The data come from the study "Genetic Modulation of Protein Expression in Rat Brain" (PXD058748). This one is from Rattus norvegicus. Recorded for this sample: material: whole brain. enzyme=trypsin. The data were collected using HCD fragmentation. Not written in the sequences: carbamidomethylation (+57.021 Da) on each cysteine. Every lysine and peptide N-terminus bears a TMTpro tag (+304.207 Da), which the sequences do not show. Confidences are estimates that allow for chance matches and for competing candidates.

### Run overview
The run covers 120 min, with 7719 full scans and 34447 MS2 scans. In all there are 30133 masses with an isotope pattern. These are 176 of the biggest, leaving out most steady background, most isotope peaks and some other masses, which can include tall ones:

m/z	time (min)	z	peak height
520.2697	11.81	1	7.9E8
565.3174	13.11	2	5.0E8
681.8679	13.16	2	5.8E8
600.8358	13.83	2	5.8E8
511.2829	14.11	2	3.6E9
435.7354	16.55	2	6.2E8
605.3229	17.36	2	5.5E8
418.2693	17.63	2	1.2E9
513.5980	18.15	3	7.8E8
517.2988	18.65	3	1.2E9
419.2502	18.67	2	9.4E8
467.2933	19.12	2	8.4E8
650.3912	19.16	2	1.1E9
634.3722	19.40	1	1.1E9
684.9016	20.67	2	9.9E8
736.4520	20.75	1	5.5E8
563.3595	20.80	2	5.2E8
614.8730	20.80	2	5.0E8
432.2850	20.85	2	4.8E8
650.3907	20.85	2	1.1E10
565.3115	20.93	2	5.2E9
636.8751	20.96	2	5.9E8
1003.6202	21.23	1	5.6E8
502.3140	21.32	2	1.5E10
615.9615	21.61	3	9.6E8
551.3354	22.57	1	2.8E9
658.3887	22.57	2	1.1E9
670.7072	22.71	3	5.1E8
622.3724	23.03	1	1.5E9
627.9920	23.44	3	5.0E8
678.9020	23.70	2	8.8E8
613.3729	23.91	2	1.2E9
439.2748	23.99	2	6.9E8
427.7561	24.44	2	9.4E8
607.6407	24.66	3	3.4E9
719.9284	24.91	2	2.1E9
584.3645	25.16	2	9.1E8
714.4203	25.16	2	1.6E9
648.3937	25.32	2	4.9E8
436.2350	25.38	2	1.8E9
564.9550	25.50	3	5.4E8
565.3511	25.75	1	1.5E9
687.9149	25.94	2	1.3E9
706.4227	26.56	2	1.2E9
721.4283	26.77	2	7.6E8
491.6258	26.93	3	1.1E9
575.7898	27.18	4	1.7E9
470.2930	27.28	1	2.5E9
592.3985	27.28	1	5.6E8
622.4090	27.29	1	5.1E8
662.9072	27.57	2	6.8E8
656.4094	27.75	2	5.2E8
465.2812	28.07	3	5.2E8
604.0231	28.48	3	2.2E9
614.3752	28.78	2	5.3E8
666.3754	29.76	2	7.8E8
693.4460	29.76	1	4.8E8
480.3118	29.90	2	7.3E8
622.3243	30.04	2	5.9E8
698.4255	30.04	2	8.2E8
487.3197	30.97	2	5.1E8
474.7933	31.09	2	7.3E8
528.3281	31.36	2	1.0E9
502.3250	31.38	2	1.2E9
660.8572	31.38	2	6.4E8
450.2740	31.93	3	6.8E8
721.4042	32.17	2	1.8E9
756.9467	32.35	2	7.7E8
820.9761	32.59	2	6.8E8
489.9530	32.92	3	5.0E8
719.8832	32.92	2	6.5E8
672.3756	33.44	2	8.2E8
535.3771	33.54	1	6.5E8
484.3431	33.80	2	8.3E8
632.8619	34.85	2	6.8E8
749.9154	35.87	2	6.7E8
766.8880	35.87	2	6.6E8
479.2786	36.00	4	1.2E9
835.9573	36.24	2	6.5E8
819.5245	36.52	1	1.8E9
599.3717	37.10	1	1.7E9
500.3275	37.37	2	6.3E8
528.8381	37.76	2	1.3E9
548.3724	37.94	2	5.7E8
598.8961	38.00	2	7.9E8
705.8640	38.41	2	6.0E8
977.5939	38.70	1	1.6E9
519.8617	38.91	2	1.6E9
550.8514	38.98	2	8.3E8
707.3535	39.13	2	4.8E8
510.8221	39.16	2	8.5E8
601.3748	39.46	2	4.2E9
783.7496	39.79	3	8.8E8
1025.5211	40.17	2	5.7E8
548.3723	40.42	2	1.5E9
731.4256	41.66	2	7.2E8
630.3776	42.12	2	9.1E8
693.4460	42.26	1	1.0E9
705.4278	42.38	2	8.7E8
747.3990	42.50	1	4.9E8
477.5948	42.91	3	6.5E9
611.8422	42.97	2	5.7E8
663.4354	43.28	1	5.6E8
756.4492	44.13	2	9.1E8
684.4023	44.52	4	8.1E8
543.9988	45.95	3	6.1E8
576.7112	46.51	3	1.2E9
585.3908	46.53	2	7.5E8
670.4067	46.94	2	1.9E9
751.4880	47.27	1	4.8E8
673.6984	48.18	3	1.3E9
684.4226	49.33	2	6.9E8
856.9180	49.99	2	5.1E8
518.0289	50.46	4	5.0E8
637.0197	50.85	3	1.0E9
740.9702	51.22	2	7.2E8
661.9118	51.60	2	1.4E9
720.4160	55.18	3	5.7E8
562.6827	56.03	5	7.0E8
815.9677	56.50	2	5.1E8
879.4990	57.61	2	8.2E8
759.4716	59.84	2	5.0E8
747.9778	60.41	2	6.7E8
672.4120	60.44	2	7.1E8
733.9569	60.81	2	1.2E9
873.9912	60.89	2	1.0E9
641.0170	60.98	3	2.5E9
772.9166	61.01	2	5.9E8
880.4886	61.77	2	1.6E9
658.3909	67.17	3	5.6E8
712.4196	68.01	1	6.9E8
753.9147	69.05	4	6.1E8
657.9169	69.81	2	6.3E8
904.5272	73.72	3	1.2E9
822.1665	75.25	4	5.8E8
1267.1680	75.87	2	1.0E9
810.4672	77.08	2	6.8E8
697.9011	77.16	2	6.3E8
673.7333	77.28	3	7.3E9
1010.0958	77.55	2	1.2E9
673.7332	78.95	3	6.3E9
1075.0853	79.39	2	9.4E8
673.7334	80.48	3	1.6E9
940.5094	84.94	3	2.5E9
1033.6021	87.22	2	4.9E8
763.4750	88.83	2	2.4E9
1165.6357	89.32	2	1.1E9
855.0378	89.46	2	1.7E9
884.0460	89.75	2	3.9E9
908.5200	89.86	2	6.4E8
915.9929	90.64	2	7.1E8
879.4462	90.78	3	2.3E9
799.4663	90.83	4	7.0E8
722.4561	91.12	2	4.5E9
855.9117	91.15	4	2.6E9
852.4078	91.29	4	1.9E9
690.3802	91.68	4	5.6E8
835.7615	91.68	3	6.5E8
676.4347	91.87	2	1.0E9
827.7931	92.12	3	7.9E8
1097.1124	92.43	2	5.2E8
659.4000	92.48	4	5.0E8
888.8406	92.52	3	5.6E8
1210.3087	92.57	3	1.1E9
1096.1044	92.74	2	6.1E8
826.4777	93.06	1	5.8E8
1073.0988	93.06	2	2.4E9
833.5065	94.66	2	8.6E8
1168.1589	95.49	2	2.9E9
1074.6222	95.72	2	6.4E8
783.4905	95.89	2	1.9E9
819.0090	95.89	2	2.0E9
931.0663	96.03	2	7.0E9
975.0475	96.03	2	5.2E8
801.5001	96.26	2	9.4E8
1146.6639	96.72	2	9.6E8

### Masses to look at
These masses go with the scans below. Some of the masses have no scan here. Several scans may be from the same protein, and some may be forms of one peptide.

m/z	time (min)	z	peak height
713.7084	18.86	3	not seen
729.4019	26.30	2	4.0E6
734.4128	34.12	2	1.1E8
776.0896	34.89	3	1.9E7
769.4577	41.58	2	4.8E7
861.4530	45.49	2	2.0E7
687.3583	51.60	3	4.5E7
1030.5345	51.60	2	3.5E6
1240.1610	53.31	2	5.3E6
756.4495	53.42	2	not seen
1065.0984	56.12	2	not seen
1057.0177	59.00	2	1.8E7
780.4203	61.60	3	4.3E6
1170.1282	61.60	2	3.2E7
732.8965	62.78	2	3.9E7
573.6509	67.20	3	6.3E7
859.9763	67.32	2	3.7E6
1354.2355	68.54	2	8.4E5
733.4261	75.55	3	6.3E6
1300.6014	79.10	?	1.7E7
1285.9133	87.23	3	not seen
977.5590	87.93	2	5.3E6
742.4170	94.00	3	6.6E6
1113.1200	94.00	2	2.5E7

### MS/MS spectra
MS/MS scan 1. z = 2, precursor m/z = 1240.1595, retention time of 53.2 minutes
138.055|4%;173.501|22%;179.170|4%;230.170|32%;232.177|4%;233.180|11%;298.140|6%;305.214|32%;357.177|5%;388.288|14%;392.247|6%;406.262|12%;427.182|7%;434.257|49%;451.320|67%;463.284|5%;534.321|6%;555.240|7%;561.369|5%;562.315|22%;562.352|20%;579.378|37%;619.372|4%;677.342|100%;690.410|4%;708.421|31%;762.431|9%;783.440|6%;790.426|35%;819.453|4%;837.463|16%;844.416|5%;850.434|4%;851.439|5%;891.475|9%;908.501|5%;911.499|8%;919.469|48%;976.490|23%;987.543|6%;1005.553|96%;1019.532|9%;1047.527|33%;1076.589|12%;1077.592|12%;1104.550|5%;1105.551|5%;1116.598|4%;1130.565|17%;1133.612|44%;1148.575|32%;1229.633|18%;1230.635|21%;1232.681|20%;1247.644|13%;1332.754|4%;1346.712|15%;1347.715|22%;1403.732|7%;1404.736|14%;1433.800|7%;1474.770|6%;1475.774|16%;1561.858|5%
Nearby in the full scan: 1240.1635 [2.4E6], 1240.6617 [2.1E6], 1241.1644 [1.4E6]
Candidate peptides:
  EQDLEGATVVGAPAEEQK	99%
From: Microtubule-associated protein tau (Mapt, P19332)
Fragment ions:
mz,ion
677.34,b3
1005.55,y6
451.32,y1
434.26,b1
919.47,b5
1133.61,y8
579.38,y2
790.43,b4
1047.53,b7
305.21,intact tag
1148.58,b8
708.42,y3
976.49,b6
1347.72,b10 M+1
562.32,b2
1230.64,b9-H2O M+1
1232.68,y9
562.35,y2-NH3
1229.63,b9-H2O
1130.57,b8-H2O
837.46,y4
1346.71,b10
1247.64,b9
406.26,a1
1077.59,y7 M+1
1076.59,y7
1019.53,a7
891.48,y5-NH3
762.43,a4
427.18,internal-PAEE
555.24,internal-PAEEQ
1403.73,b11
987.54,y6-H2O
1474.77,b12
298.14,internal-PAE
534.32,a2
908.50,y5
561.37,y2-H2O
357.18,internal-QDL
690.41,y3-H2O
819.45,y4-H2O

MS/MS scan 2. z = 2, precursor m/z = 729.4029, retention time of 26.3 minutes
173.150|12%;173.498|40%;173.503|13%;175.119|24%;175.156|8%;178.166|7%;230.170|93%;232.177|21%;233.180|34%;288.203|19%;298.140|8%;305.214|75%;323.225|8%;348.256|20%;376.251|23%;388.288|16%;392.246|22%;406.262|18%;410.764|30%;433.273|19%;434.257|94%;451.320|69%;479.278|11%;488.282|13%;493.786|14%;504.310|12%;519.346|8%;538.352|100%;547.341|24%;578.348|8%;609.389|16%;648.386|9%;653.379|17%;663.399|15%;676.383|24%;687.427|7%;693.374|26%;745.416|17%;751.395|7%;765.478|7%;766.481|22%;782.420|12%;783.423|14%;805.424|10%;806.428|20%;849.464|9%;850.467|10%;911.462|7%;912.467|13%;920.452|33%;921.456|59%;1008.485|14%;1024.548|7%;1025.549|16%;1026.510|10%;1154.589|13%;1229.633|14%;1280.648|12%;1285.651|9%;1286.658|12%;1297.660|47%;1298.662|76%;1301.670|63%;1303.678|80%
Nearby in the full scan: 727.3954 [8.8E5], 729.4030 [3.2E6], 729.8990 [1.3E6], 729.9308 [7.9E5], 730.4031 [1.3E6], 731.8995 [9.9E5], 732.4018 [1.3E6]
Candidate peptides:
  ELEEDSK	99%
From: Golgin B1 (Golgb1, G3V6A8)
Fragment ions:
mz,ion
538.35,y2
434.26,b1
305.21,intact tag
451.32,y1
920.45,b5
547.34,b2
676.38,b3
406.26,a1
653.38,y3
782.42,y4
805.42,b4
648.39,a3
519.35,a2
1024.55,y6
911.46,y5

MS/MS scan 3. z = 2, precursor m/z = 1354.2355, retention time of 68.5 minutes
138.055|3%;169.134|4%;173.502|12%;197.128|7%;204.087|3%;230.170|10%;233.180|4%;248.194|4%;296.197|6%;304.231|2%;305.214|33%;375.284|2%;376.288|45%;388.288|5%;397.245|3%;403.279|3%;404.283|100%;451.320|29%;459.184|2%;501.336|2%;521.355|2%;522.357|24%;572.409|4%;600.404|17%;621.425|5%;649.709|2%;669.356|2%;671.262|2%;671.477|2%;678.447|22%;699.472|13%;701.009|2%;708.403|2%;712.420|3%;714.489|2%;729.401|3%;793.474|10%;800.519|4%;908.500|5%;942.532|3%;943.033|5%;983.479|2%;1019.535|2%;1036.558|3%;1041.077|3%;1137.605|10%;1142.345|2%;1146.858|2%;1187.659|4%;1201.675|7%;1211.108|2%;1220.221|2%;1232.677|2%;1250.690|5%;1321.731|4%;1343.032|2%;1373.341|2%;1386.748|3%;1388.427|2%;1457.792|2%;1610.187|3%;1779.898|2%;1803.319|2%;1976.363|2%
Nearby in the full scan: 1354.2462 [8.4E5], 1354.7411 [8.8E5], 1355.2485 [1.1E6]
Candidate peptides:
  VPVVTQGSDAQALTQDDGVAK	99%
From: Complement C3 (C3, P01026)
Fragment ions:
mz,ion
404.28,b1
376.29,a1
305.21,intact tag
451.32,y1
522.36,y2
678.45,y4
600.40,b3
699.47,b4
793.47,y5
1137.61,y8
197.13,internal-PV
296.20,internal-PVV
908.50,y6
621.43,y3
1250.69,y9
572.41,a3
1187.66,b9
169.13,internal-PV-CO
800.52,b5
1321.73,y10
397.25,internal-PVVT
1036.56,y7
1386.75,b11
501.34,b2
1232.68,y9-H2O
1457.79,b12
1779.90,y15
1019.54,y7-NH3
671.48,a4

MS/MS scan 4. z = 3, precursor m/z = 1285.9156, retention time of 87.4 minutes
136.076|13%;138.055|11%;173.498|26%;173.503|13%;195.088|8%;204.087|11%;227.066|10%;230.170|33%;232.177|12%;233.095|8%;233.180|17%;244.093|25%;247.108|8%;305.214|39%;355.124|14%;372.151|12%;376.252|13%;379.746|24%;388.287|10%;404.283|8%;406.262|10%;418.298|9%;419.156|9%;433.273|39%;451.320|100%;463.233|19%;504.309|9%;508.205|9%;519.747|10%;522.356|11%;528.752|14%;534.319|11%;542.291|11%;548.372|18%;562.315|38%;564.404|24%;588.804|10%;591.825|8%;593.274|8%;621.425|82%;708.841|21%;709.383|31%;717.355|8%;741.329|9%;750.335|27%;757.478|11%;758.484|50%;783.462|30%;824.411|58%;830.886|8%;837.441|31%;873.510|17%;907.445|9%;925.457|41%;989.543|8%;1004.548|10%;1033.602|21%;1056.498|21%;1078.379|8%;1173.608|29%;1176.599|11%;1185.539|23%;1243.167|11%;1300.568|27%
Candidate peptides:
  QEFDTMEDQAGDYTMLQDQEGDMDHGLK	99%
From: Microtubule-associated protein tau (Mapt, P19332)
Fragment ions:
mz,ion
451.32,y1
621.43,y3
824.41,b4
758.48,y4
925.46,b5
433.27,b1
305.21,intact tag
562.32,b2
709.38,b3
1300.57,b8
244.09,internal-DQ
564.40,y2
379.75,y4^2+
1185.54,b7
708.84,y10-NH3^2+
1056.50,b6
873.51,y5
136.08,Imm-Y
372.15,internal-QDQ
1176.60,y8
534.32,a2
1004.55,y6
588.80,y8^2+
907.45,b5-H2O
233.10,internal-TM
717.36,y10^2+
195.09,internal-HG

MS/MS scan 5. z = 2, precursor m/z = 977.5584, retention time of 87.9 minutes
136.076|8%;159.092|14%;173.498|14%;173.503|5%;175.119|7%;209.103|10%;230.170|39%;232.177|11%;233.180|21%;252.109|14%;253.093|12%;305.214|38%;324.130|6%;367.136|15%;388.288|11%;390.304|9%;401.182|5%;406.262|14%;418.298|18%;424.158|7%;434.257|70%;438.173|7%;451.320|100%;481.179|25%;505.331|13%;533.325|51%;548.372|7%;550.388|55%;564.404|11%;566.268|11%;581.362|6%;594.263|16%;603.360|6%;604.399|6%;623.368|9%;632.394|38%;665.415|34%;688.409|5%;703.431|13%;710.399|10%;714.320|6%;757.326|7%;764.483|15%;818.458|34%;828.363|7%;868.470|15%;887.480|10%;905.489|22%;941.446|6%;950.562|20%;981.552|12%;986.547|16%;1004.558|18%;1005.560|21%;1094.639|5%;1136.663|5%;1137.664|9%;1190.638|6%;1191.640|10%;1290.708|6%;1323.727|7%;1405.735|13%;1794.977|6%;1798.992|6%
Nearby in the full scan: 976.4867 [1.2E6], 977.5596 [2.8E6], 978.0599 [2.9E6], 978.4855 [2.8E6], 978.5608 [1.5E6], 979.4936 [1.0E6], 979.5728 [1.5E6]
Candidate peptides:
  EVVADSVWVDVK	99%
From: Complement C3 (C3, P01026)
Fragment ions:
mz,ion
451.32,y1
434.26,b1
550.39,y2
533.33,b2
632.39,b3
305.21,intact tag
665.42,y3
818.46,b5
905.49,b6
1005.56,b7 M+1
950.56,y5
1004.56,b7
986.55,b7-H2O
764.48,y4
159.09,Imm-W
406.26,a1
505.33,a2
703.43,b4
887.48,b6-H2O
604.40,a3
1190.64,b8
1136.66,y7
401.18,internal-WVD

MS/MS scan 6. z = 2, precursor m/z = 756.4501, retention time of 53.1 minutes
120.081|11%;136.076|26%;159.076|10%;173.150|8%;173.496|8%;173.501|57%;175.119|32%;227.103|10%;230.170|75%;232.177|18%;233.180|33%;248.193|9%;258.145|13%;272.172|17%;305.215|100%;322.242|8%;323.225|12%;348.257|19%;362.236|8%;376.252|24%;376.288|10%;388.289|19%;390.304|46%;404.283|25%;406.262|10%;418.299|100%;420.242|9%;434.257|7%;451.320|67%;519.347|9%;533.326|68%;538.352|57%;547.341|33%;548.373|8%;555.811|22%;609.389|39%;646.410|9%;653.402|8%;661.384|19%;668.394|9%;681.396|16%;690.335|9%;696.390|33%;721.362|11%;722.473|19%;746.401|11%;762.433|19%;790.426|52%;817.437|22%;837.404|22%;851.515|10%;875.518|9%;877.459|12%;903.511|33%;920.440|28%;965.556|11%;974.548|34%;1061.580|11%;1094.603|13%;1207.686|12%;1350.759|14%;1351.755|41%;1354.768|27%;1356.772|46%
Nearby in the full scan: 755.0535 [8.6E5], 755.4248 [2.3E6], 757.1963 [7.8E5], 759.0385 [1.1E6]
Candidate peptides:
  LENELASK	99%
From: Liprin-alpha-3 (Ppfia3, Q91Z79)
Fragment ions:
mz,ion
305.22,intact tag
418.30,b1
451.32,y1
538.35,y2
790.43,b4
390.30,a1
609.39,y3
974.55,b6
547.34,b2
903.51,b5
661.38,b3
722.47,y4
762.43,a4
1094.60,y7
1061.58,b7
965.56,y6
851.52,y5
519.35,a2
875.52,a5

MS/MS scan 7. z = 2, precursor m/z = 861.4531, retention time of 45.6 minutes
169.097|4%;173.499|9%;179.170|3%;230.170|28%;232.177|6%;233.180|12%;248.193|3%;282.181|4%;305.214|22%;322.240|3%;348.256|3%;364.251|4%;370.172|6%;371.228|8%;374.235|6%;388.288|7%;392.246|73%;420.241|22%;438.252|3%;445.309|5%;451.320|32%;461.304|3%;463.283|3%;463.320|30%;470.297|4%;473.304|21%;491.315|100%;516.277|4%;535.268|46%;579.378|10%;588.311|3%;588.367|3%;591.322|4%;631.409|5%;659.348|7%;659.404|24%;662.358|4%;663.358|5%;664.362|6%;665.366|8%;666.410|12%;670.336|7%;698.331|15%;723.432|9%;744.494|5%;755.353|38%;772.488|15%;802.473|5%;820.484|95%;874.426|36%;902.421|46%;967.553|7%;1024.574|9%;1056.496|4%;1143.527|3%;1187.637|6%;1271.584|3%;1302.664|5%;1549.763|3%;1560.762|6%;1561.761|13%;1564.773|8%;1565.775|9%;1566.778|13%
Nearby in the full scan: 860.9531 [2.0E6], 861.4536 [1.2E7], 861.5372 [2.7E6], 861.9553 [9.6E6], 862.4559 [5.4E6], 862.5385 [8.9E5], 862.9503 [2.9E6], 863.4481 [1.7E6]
Candidate peptides:
  DDYGFPGSQK	99%
From: Serine/threonine-protein kinase WNK1 (Wnk1, Q9JIH7)
Fragment ions:
mz,ion
820.48,y5
392.25,a1
902.42,b5
535.27,b2
755.35,b4
874.43,a5
451.32,y1
420.24,b1
305.21,intact tag
698.33,b3
666.41,y3
579.38,y2
723.43,y4
1024.57,y7
967.55,y6
670.34,a3
1187.64,y8
370.17,internal-PGSQ
1302.66,y9
802.47,y5-H2O
1056.50,b7
1271.58,b9
1143.53,b8

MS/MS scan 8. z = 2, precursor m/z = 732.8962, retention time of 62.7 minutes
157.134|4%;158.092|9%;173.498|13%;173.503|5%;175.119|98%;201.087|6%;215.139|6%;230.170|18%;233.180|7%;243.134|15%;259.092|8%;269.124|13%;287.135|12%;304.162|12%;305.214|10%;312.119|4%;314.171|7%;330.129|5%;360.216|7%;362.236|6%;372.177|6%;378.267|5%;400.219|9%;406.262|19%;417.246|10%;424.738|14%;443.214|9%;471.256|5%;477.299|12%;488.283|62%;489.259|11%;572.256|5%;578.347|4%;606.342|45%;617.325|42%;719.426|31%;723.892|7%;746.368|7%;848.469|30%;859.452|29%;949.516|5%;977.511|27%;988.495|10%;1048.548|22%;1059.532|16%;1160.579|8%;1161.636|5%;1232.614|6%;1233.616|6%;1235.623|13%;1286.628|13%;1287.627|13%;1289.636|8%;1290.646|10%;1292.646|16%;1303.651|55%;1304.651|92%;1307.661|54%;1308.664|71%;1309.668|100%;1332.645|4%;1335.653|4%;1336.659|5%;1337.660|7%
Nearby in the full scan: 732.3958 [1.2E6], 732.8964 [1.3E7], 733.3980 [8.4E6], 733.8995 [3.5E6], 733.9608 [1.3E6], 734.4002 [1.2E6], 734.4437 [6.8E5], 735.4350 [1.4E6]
Candidate peptides:
  TAELEEALER	99%
From: Liprin-alpha-3 (Ppfia3, Q91Z79)
Fragment ions:
mz,ion
175.12,y1
488.28,y4
606.34,b3
617.33,y5
719.43,b4
848.47,b5
859.45,y7
977.51,b6
1048.55,b7
406.26,b1
1059.53,y9
243.13,internal-EL
304.16,y2
477.30,b2
287.14,y2-NH3
988.50,y8
305.21,intact tag
417.25,y3
400.22,y3-NH3
158.09,y1-NH3
443.21,internal-AELE
259.09,internal-EE
723.89,parent-H2O^2+
314.17,internal-AEL
746.37,y6
215.14,internal-EL-CO
372.18,internal-ELE
201.09,internal-AE
330.13,internal-EEA
378.27,a1
949.52,a6
471.26,y4-NH3
1161.64,b8
312.12,internal-EEA-H2O
578.35,a3

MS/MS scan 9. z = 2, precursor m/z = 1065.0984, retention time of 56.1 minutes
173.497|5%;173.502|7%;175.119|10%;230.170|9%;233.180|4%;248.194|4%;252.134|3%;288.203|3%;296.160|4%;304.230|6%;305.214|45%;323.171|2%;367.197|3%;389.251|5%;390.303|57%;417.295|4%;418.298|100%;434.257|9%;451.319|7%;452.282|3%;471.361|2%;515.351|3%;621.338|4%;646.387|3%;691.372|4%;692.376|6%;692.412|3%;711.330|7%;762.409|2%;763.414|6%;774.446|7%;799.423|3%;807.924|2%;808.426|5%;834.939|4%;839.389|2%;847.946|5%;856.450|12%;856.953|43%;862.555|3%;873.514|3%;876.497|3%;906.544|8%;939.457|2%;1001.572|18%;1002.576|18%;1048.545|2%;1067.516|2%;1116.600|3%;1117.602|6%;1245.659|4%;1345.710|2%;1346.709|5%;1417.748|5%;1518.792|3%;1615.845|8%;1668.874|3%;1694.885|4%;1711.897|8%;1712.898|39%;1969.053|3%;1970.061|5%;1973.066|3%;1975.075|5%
Candidate peptides:
  LPPTATQDQVQGTVTIR	99%
From: Immunoglobulin superfamily member 11 (Igsf11, Q5U2P2)
Fragment ions:
mz,ion
418.30,b1
390.30,a1
305.21,intact tag
1002.58,y9 M+1
1001.57,y9
856.45,y16^2+
175.12,y1
1711.90,y16
774.45,y7
389.25,y3
296.16,internal-PPT
1116.60,y10
515.35,b2
646.39,y6
873.51,y8
367.20,internal-PPTA
288.20,y2
1345.71,y12
807.92,y15^2+

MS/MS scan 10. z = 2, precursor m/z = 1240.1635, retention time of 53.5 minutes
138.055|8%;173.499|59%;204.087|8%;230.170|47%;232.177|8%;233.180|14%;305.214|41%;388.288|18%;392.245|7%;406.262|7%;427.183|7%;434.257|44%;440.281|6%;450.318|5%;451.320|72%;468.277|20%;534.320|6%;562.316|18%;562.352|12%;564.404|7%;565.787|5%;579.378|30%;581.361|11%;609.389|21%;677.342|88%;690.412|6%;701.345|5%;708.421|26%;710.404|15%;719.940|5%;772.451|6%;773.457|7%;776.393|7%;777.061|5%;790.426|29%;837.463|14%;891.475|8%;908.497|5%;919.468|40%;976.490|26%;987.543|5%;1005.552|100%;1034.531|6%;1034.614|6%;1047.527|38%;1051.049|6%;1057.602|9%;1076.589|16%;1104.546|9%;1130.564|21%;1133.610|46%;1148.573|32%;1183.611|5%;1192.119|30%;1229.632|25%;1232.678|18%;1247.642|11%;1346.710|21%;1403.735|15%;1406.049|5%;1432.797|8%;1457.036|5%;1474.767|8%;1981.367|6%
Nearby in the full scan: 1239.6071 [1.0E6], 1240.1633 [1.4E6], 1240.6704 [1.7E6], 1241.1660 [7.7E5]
The same precursor as scan 1 and at about the same time. Shared peaks include that scan's y2, y3, y4, y5, y6, y7, y8 and y9.
Candidate peptides:
  EQDLEGATVVGAPAEEQK	99%
From: Microtubule-associated protein tau (Mapt, P19332)
Fragment ions:
mz,ion
1005.55,y6
677.34,b3
451.32,y1
1133.61,y8
434.26,b1
305.21,intact tag
919.47,b5
1047.53,b7
1148.57,b8
579.38,y2
790.43,b4
708.42,y3
976.49,b6
1229.63,b9-H2O
1346.71,b10
1130.56,b8-H2O
1232.68,y9
562.32,b2
1076.59,y7
1403.74,b11
837.46,y4
562.35,y2-NH3
1247.64,b9
1432.80,y11
1474.77,b12
891.48,y5-NH3
406.26,a1
427.18,internal-PAEE
534.32,a2
690.41,y3-H2O
908.50,y5
987.54,y6-H2O

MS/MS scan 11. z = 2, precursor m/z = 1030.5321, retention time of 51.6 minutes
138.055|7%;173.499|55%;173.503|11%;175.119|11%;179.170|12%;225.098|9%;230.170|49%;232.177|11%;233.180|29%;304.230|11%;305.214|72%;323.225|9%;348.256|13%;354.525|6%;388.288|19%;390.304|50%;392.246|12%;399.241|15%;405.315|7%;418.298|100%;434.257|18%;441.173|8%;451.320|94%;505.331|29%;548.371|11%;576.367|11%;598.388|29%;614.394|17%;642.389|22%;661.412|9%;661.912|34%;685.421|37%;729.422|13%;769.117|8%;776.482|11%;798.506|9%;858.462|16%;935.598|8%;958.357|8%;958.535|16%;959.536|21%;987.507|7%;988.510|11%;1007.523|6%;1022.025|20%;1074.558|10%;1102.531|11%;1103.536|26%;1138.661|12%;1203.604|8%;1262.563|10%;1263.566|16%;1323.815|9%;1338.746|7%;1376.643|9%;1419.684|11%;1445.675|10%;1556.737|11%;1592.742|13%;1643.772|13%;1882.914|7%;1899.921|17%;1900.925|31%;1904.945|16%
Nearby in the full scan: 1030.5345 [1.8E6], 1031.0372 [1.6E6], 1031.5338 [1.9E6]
Candidate peptides:
  ISHSEEDCLSFK	99%
From: Complement C3 (C3, P01026)
Fragment ions:
mz,ion
418.30,b1
451.32,y1
305.21,intact tag
390.30,a1
685.42,y3
505.33,b2
598.39,y2
642.39,b3
1022.03,parent-NH3^2+
614.39,a3
958.54,y5
858.46,b5
729.42,b4
1102.53,b7
1262.56,b8
798.51,y4
441.17,internal-SHSE
987.51,b6

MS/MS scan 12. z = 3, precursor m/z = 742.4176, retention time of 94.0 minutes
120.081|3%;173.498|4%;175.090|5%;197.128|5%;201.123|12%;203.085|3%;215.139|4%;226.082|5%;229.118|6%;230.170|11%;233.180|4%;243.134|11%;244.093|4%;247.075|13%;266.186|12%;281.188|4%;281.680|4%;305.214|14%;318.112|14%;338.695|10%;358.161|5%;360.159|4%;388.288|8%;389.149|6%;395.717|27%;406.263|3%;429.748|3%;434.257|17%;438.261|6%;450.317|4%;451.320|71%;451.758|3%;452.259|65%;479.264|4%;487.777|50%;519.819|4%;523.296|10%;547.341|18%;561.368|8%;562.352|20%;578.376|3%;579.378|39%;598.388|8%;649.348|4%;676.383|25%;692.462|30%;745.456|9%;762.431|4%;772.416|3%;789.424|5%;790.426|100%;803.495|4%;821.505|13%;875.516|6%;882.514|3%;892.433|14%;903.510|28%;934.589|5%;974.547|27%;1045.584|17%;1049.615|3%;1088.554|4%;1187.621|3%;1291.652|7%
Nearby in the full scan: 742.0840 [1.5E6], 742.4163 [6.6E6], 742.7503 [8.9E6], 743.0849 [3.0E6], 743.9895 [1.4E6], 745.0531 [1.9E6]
Candidate peptides:
  ELENLAAMDLELQK	99%
From: Secretogranin-1 (Chgb, O35314)
Fragment ions:
mz,ion
790.43,b4
451.32,y1
579.38,y2
692.46,y3
903.51,b5
974.55,b6
676.38,b3
562.35,y2-NH3
547.34,b2
1045.58,b7
434.26,b1
318.11,internal-AMD
305.21,intact tag
821.51,y4
247.08,internal-MD
201.12,internal-DL-CO
243.13,internal-LE
561.37,y2-H2O
1291.65,b9
389.15,internal-AAMD
229.12,internal-DL
875.52,a5
358.16,internal-DLE
175.09,internal-AM-CO
226.08,internal-EN-H2O
934.59,y5
803.50,y4-H2O
360.16,internal-MDL
215.14,internal-LE-CO
281.68,y2-NH3^2+
762.43,a4
244.09,internal-EN
203.09,internal-AM
772.42,b4-H2O
1049.62,y6
406.26,a1

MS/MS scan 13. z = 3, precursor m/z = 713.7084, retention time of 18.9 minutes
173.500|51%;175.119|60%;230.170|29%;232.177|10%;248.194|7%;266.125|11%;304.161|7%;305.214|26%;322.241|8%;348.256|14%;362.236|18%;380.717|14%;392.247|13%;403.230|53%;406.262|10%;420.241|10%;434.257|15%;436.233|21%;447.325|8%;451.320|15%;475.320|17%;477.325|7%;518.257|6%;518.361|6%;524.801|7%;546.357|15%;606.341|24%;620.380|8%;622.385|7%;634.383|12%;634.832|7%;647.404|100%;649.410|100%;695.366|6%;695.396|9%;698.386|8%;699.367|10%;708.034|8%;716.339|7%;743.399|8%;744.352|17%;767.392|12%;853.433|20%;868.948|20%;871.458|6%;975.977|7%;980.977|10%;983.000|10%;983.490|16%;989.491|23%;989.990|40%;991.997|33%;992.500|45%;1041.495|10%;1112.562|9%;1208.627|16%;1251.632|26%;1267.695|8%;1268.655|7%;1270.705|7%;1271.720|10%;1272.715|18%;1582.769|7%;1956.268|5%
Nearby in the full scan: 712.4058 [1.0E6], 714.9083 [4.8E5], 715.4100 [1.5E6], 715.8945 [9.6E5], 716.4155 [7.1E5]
Candidate peptides:
  EATHQPLGTRPEDVER	99%
From: Microtubule-associated protein tau (Mapt, P19332)
Fragment ions:
mz,ion
175.12,y1
403.23,y3
1251.63,y11-NH3
305.21,intact tag
606.34,b3
436.23,b5^2+
868.95,b13^2+
853.43,y15^2+
744.35,y6
983.49,y8-H2O
434.26,b1
767.39,y13^2+
983.00,b15^2+
1041.50,y9-NH3
406.26,a1
698.39,b10^2+
708.03,parent-NH3^3+
743.40,b4
634.83,y11^2+
1268.66,y11
304.16,y2
871.46,b5
518.26,y4

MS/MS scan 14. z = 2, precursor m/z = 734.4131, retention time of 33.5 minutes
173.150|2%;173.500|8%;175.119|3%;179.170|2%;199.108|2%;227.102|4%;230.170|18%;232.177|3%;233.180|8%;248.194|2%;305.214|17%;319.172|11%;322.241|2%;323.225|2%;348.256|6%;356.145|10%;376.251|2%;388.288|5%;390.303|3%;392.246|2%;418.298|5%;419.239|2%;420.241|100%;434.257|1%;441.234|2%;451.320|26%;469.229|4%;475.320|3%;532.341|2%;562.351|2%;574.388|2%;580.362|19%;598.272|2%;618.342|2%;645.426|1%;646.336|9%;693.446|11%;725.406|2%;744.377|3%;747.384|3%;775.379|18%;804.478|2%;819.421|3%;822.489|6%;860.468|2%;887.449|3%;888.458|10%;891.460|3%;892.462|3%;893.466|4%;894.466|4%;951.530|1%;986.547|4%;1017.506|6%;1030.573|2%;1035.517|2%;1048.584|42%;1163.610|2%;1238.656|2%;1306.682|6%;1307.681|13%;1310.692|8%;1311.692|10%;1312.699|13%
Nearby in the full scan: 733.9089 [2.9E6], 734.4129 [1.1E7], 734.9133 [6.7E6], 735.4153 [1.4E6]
Candidate peptides:
  DPEEIEK	85%
  DPEELEK	15%
Leucine and isoleucine cannot be told apart here.
From: Small ribosomal subunit protein uS2 (Rpsa, P38983) (or a close relative)
Fragment ions, assuming the first:
mz,ion
420.24,b1
1048.58,y6
451.32,y1
580.36,y2
775.38,b4
305.21,intact tag
693.45,y3
356.15,internal-PEE
888.46,b5
646.34,b3
1017.51,b6
822.49,y4
227.10,internal-PE
469.23,internal-PEEI
747.38,a4
562.35,y2-H2O
1030.57,y6-H2O
860.47,a5
618.34,a3
725.41,parent-H2O^2+
598.27,internal-PEEIE
199.11,internal-PE-CO
804.48,y4-H2O
392.25,a1
951.53,y5

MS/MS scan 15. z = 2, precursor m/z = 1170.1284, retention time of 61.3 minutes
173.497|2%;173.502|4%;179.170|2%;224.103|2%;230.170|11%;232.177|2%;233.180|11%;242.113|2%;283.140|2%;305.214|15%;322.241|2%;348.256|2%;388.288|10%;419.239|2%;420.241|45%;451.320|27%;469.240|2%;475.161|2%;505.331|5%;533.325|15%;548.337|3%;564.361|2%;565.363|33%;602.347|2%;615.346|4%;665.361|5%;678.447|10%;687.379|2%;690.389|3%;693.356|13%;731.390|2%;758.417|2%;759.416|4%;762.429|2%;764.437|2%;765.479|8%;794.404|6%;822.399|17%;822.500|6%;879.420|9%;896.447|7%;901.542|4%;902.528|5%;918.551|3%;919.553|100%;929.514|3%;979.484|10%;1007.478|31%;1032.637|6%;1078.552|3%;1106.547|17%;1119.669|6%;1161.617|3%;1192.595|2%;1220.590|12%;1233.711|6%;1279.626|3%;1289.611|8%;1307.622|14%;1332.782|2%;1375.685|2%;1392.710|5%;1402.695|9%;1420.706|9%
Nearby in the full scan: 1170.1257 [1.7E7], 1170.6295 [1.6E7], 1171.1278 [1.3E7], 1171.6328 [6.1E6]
Candidate peptides:
  DICEGQVNSLPGSINK	99%
From: Complement C3 (C3, P01026)
Fragment ions:
mz,ion
919.55,y6
420.24,b1
565.36,y2
1007.48,b6
451.32,y1
822.40,b4
1106.55,b7
533.33,b2
305.21,intact tag
1307.62,b9
693.36,b3
1220.59,b8
979.48,a6
678.45,y3
879.42,b5
1420.71,b10
1402.70,b10-H2O
1289.61,b9-H2O
765.48,y4
1032.64,y7
1233.71,y9
822.50,y5
1119.67,y8
794.40,a4
902.53,y6-NH3
665.36,a3
1392.71,a10
505.33,a2
901.54,y6-H2O
548.34,y2-NH3
1161.62,parent-NH3^2+
1078.55,a7
1279.63,a9
1192.60,a8
242.11,internal-PGS
469.24,internal-PGSIN
1332.78,y10
224.10,internal-PGS-H2O
475.16,internal-CEGQ

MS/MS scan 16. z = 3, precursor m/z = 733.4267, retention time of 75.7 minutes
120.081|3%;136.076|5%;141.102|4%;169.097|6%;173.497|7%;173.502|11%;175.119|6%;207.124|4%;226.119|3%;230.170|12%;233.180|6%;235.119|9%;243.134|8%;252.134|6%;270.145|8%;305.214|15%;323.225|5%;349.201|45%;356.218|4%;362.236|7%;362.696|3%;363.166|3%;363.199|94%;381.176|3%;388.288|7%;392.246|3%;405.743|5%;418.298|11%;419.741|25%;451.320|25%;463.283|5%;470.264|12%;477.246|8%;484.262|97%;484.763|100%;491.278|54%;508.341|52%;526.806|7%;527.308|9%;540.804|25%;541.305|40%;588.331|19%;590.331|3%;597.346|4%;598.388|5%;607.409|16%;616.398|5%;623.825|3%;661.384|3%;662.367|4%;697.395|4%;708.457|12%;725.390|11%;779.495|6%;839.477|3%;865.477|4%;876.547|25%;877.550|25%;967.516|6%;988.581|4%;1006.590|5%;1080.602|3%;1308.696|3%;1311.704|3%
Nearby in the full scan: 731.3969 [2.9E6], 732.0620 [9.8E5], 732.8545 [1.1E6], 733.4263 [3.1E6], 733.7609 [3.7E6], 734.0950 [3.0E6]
Candidate peptides:
  GEPHLELLEPATVGK	99%
From: RNA pseudouridine synthase domain containing 2 (Rpusd2, D4ACD4)
Fragment ions:
mz,ion
484.76,b6^2+ M+1
484.26,b6^2+
363.20,b4^2+
491.28,b2
508.34,y2
877.55,y6 M+1
419.74,b5^2+
451.32,y1
876.55,y6
540.80,b7^2+
588.33,b3
607.41,y3
305.21,intact tag
708.46,y4
725.39,b4
235.12,internal-PH
243.13,internal-LE
477.25,internal-EPHL
270.15,internal-PAT
362.24,b1
779.50,y5
169.10,internal-PA
967.52,b6
252.13,internal-PAT-H2O
463.28,a2
207.12,internal-PH-CO
141.10,internal-PA-CO
865.48,b14-H2O^2+
597.35,b8^2+
356.22,internal-LEL
697.40,a4
590.33,internal-PHLEL
1080.60,b7

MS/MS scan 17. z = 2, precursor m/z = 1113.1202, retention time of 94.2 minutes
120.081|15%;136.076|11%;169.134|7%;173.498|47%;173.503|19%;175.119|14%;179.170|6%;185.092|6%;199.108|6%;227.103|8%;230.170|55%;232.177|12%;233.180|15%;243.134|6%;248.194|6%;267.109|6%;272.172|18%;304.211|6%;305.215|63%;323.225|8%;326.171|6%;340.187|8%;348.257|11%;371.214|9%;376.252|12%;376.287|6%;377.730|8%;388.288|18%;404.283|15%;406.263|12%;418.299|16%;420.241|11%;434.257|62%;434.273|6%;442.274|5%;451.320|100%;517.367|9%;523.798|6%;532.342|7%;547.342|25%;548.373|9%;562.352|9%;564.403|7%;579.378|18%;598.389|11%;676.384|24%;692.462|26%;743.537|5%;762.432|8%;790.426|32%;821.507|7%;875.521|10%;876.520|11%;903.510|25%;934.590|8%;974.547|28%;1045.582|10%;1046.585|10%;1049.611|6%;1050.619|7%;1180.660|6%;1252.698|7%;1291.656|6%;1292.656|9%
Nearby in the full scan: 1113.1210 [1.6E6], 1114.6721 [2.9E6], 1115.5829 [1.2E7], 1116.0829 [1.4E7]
The same neutral mass as scan 12, in a different charge state and at about the same time. The peaks in common include that scan's b7, b9, y1, y2, y3, y4, y5 and y6.
Candidate peptides:
  ELENLAAMDLELQK	99%
From: Secretogranin-1 (Chgb, O35314)
Fragment ions:
mz,ion
451.32,y1
305.22,intact tag
434.26,b1
790.43,b4
974.55,b6
692.46,y3
903.51,b5
547.34,b2
676.38,b3
579.38,y2
406.26,a1
876.52,a5 M+1
1046.59,b7 M+1
1045.58,b7
875.52,a5
562.35,y2-NH3
1292.66,b9 M+1
762.43,a4
934.59,y5
821.51,y4
1050.62,y6 M+1
1291.66,b9
243.13,internal-LE
1180.66,y7
1049.61,y6

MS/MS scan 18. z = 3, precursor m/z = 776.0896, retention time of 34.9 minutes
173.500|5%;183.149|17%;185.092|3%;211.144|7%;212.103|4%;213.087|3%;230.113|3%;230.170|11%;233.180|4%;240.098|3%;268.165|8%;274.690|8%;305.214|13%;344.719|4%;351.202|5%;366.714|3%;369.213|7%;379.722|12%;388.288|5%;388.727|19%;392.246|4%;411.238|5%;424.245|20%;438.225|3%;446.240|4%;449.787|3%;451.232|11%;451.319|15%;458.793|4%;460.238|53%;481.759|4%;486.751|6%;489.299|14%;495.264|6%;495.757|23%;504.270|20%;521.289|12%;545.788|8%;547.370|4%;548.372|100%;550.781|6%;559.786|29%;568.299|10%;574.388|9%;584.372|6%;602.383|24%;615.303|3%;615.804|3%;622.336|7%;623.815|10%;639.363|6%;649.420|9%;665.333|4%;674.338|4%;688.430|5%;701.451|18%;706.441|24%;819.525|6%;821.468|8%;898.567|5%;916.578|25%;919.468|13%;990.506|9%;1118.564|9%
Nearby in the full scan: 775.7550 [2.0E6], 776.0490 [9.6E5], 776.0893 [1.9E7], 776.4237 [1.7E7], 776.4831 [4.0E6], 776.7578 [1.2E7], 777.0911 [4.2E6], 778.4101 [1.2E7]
Candidate peptides:
  SETM(ox)VNAQQTPLGTPK	99%
From: Paralemmin-1 (Palm, Q920Q0)
Fragment ions:
mz,ion
548.37,y2
916.58,y6
706.44,y4
451.32,y1
305.21,intact tag
521.29,b2
649.42,y3
268.17,internal-PLG
274.69,y2^2+
369.21,internal-TPLG
622.34,b3
819.53,y5
688.43,y4-H2O
898.57,y6-H2O
392.25,b1
344.72,y4-H2O^2+
458.79,y6^2+
449.79,y6-H2O^2+

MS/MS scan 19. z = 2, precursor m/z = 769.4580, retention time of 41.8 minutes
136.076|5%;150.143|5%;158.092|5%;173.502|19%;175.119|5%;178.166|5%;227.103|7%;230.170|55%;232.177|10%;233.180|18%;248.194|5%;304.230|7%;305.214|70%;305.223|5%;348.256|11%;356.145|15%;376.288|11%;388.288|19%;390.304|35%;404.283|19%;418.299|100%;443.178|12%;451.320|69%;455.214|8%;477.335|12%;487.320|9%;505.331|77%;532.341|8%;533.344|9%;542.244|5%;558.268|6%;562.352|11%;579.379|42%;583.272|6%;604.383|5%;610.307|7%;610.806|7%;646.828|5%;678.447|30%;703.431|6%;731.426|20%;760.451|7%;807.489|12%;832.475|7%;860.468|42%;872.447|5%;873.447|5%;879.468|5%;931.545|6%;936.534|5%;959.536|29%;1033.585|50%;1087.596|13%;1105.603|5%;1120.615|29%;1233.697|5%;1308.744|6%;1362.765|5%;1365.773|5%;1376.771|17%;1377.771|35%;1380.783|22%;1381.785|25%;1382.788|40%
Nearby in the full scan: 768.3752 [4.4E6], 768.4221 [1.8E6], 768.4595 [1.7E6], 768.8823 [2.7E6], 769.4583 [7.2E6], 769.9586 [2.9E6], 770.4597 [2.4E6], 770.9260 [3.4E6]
Candidate peptides:
  LSPEEVQK	99%
From: Presequence translocase associated motor 16 (Pam16, A0A8I5ZMD9)
Fragment ions:
mz,ion
418.30,b1
505.33,b2
305.21,intact tag
451.32,y1
1033.59,y6
579.38,y2
860.47,b5
390.30,a1
678.45,y3
1120.62,y7
959.54,b6
731.43,b4
356.15,internal-PEE
1087.60,b7
477.34,a2
807.49,y4
443.18,internal-SPEE
562.35,y2-NH3
487.32,b2-H2O
455.21,internal-PEEV
227.10,internal-PE
760.45,parent-H2O^2+
832.48,a5
703.43,a4
931.55,a6
583.27,internal-PEEVQ
936.53,y5

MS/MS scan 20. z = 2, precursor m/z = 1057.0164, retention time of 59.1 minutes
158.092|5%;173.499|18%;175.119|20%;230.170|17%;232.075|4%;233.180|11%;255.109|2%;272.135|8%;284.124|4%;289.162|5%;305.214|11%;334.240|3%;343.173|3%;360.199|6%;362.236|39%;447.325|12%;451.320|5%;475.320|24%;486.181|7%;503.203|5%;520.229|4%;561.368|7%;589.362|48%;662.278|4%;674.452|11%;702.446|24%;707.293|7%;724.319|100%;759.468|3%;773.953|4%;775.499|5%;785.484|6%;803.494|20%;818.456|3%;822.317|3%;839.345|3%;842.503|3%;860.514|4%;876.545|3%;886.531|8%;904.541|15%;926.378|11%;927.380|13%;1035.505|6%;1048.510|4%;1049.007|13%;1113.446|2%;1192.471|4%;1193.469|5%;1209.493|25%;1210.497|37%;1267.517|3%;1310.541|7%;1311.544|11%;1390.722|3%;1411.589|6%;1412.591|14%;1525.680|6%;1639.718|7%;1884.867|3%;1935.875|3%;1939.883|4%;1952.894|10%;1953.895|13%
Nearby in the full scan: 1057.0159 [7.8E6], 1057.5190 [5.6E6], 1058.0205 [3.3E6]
Candidate peptides:
  GLNLTTPGESDGFCANR	99%
From: Coronin-7 (Coro7, O35828)
Fragment ions:
mz,ion
724.32,y6
589.36,b3
362.24,b1
1210.50,y11 M+1
1209.49,y11
475.32,b2
702.45,b4
803.49,b5
175.12,y1
904.54,b6
447.33,a2
674.45,a4
926.38,y8
305.21,intact tag
886.53,b6-H2O
272.14,y2-NH3
561.37,a3
486.18,internal-PGESD
1310.54,y12
707.29,y6-NH3
1411.59,y13
360.20,y3
785.48,b5-H2O
503.20,y4-NH3
158.09,y1-NH3
289.16,y2
775.50,a5
1193.47,y11-NH3 M+1
1048.51,parent-NH3^2+
284.12,internal-PGE
520.23,y4
1192.47,y11-NH3
232.08,internal-CA
334.24,a1
343.17,y3-NH3
876.55,a6
839.35,y7
822.32,y7-NH3

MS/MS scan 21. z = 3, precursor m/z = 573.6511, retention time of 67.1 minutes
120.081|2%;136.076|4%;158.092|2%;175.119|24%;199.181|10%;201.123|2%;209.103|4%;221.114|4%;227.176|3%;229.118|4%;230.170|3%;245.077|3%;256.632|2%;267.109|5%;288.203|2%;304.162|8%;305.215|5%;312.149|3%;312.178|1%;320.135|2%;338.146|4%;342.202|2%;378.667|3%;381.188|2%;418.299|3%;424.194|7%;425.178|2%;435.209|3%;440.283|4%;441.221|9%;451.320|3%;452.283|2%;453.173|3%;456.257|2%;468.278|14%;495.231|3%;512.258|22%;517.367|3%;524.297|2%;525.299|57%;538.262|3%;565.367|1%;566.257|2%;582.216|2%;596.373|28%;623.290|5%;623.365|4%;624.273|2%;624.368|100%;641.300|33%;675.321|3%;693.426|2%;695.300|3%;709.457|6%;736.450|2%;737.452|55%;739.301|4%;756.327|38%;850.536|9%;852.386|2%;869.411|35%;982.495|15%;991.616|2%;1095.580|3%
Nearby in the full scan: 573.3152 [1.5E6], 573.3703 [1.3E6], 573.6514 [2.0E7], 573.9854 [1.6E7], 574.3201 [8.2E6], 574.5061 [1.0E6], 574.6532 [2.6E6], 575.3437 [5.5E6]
Candidate peptides:
  YGVIILDEAHER	99%
From: RNA helicase (Dhx15, D3ZD97)
Fragment ions:
mz,ion
624.37,b3
525.30,b2
737.45,b4
756.33,y6
869.41,y7
641.30,y5
596.37,a3
175.12,y1
512.26,y4
982.50,y8
468.28,b1
199.18,internal-II-CO
441.22,y3
850.54,b5
304.16,y2
424.19,y3-NH3
709.46,a4
623.29,y5-H2O
267.11,internal-HE
305.22,intact tag
338.15,internal-EAH
221.11,y3^2+
739.30,y6-NH3
209.10,internal-AH
136.08,Imm-Y
229.12,internal-LD
440.28,a1
453.17,internal-DEAH
312.15,y5-H2O^2+
378.67,y6^2+
227.18,internal-II
435.21,y7^2+
1095.58,y9
245.08,internal-DE
495.23,y4-NH3
852.39,y7-NH3
201.12,internal-LD-CO
320.14,internal-EAH-H2O
256.63,y4^2+
624.27,y5-NH3
342.20,internal-ILD
158.09,y1-NH3

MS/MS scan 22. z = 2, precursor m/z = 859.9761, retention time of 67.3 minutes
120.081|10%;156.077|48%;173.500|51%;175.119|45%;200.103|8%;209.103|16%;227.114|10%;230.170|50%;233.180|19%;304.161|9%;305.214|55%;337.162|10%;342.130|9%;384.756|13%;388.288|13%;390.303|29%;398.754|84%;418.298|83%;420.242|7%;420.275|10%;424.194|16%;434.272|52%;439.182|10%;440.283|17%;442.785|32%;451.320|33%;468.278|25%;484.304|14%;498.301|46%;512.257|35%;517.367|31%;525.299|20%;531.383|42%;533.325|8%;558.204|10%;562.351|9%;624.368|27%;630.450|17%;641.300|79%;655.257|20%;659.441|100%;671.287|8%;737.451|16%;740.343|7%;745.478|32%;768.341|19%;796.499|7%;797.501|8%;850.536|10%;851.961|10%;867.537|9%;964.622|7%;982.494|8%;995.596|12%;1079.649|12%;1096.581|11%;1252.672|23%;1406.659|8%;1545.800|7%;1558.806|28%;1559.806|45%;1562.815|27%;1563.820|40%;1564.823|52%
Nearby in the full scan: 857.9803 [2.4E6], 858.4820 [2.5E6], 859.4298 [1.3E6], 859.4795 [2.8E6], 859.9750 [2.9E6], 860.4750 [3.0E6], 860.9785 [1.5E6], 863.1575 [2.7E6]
The same neutral mass as scan 21, in a different charge state and at about the same time. Recurring here: that scan's b3, b4, b5, y1, y2, y4, y5 and y8.
Candidate peptides:
  YGVIILDEAHER	99%
From: RNA helicase (Dhx15, D3ZD97)
Fragment ions:
mz,ion
641.30,y5
305.21,intact tag
175.12,y1
512.26,y4
624.37,b3
468.28,b1
525.30,b2
440.28,a1
737.45,b4
424.19,y3-NH3
850.54,b5
304.16,y2
982.49,y8

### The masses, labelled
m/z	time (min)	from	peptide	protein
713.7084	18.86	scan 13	EATHQPLGTRPEDVER	Mapt
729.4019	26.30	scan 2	ELEEDSK	Golgb1
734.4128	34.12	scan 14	DPEEIEK	Rpsa (or a close relative)
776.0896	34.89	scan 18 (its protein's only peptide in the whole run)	SETM(ox)VNAQQTPLGTPK	Palm (rests on one peptide)
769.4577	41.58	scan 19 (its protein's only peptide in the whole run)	LSPEEVQK	Pam16 (rests on one peptide)
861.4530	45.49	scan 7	DDYGFPGSQK	Wnk1
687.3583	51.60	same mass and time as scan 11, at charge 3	ISHSEEDCLSFK	C3
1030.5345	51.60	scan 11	ISHSEEDCLSFK	C3
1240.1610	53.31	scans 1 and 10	EQDLEGATVVGAPAEEQK	Mapt
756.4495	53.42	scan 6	LENELASK	Ppfia3
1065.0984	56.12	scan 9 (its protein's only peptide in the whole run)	LPPTATQDQVQGTVTIR	Igsf11 (rests on one peptide)
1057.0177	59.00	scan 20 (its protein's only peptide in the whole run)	GLNLTTPGESDGFCANR	Coro7 (rests on one peptide)
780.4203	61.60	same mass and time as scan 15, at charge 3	DICEGQVNSLPGSINK	C3
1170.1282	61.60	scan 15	DICEGQVNSLPGSINK	C3
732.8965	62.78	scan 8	TAELEEALER	Ppfia3
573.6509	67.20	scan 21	YGVIILDEAHER	Dhx15
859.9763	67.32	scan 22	YGVIILDEAHER	Dhx15
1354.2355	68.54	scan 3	VPVVTQGSDAQALTQDDGVAK	C3
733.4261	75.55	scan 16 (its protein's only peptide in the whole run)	GEPHLELLEPATVGK	Rpusd2 (rests on one peptide)
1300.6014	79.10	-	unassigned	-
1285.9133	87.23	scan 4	QEFDTMEDQAGDYTMLQDQEGDMDHGLK	Mapt
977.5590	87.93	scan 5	EVVADSVWVDVK	C3
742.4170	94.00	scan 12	ELENLAAMDLELQK	Chgb
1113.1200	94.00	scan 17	ELENLAAMDLELQK	Chgb

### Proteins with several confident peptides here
- Scans 1, 4, 10 and 13: 3 peptides of Microtubule-associated protein tau (Mapt, P19332). These scans cover residues 6-33, 164-179 and 311-328 of its 752 residues.
- Scans 3, 5, 11 and 15: 4 peptides of Complement C3 (C3, P01026). These scans cover residues 387-407, 544-555, 1156-1171 and 1451-1462 of its 1663 residues.
- Scans 6 and 8: 2 peptides of Liprin-alpha-3 (Ppfia3, Q91Z79). These scans cover residues 235-244 and 329-336 of its 1192 residues.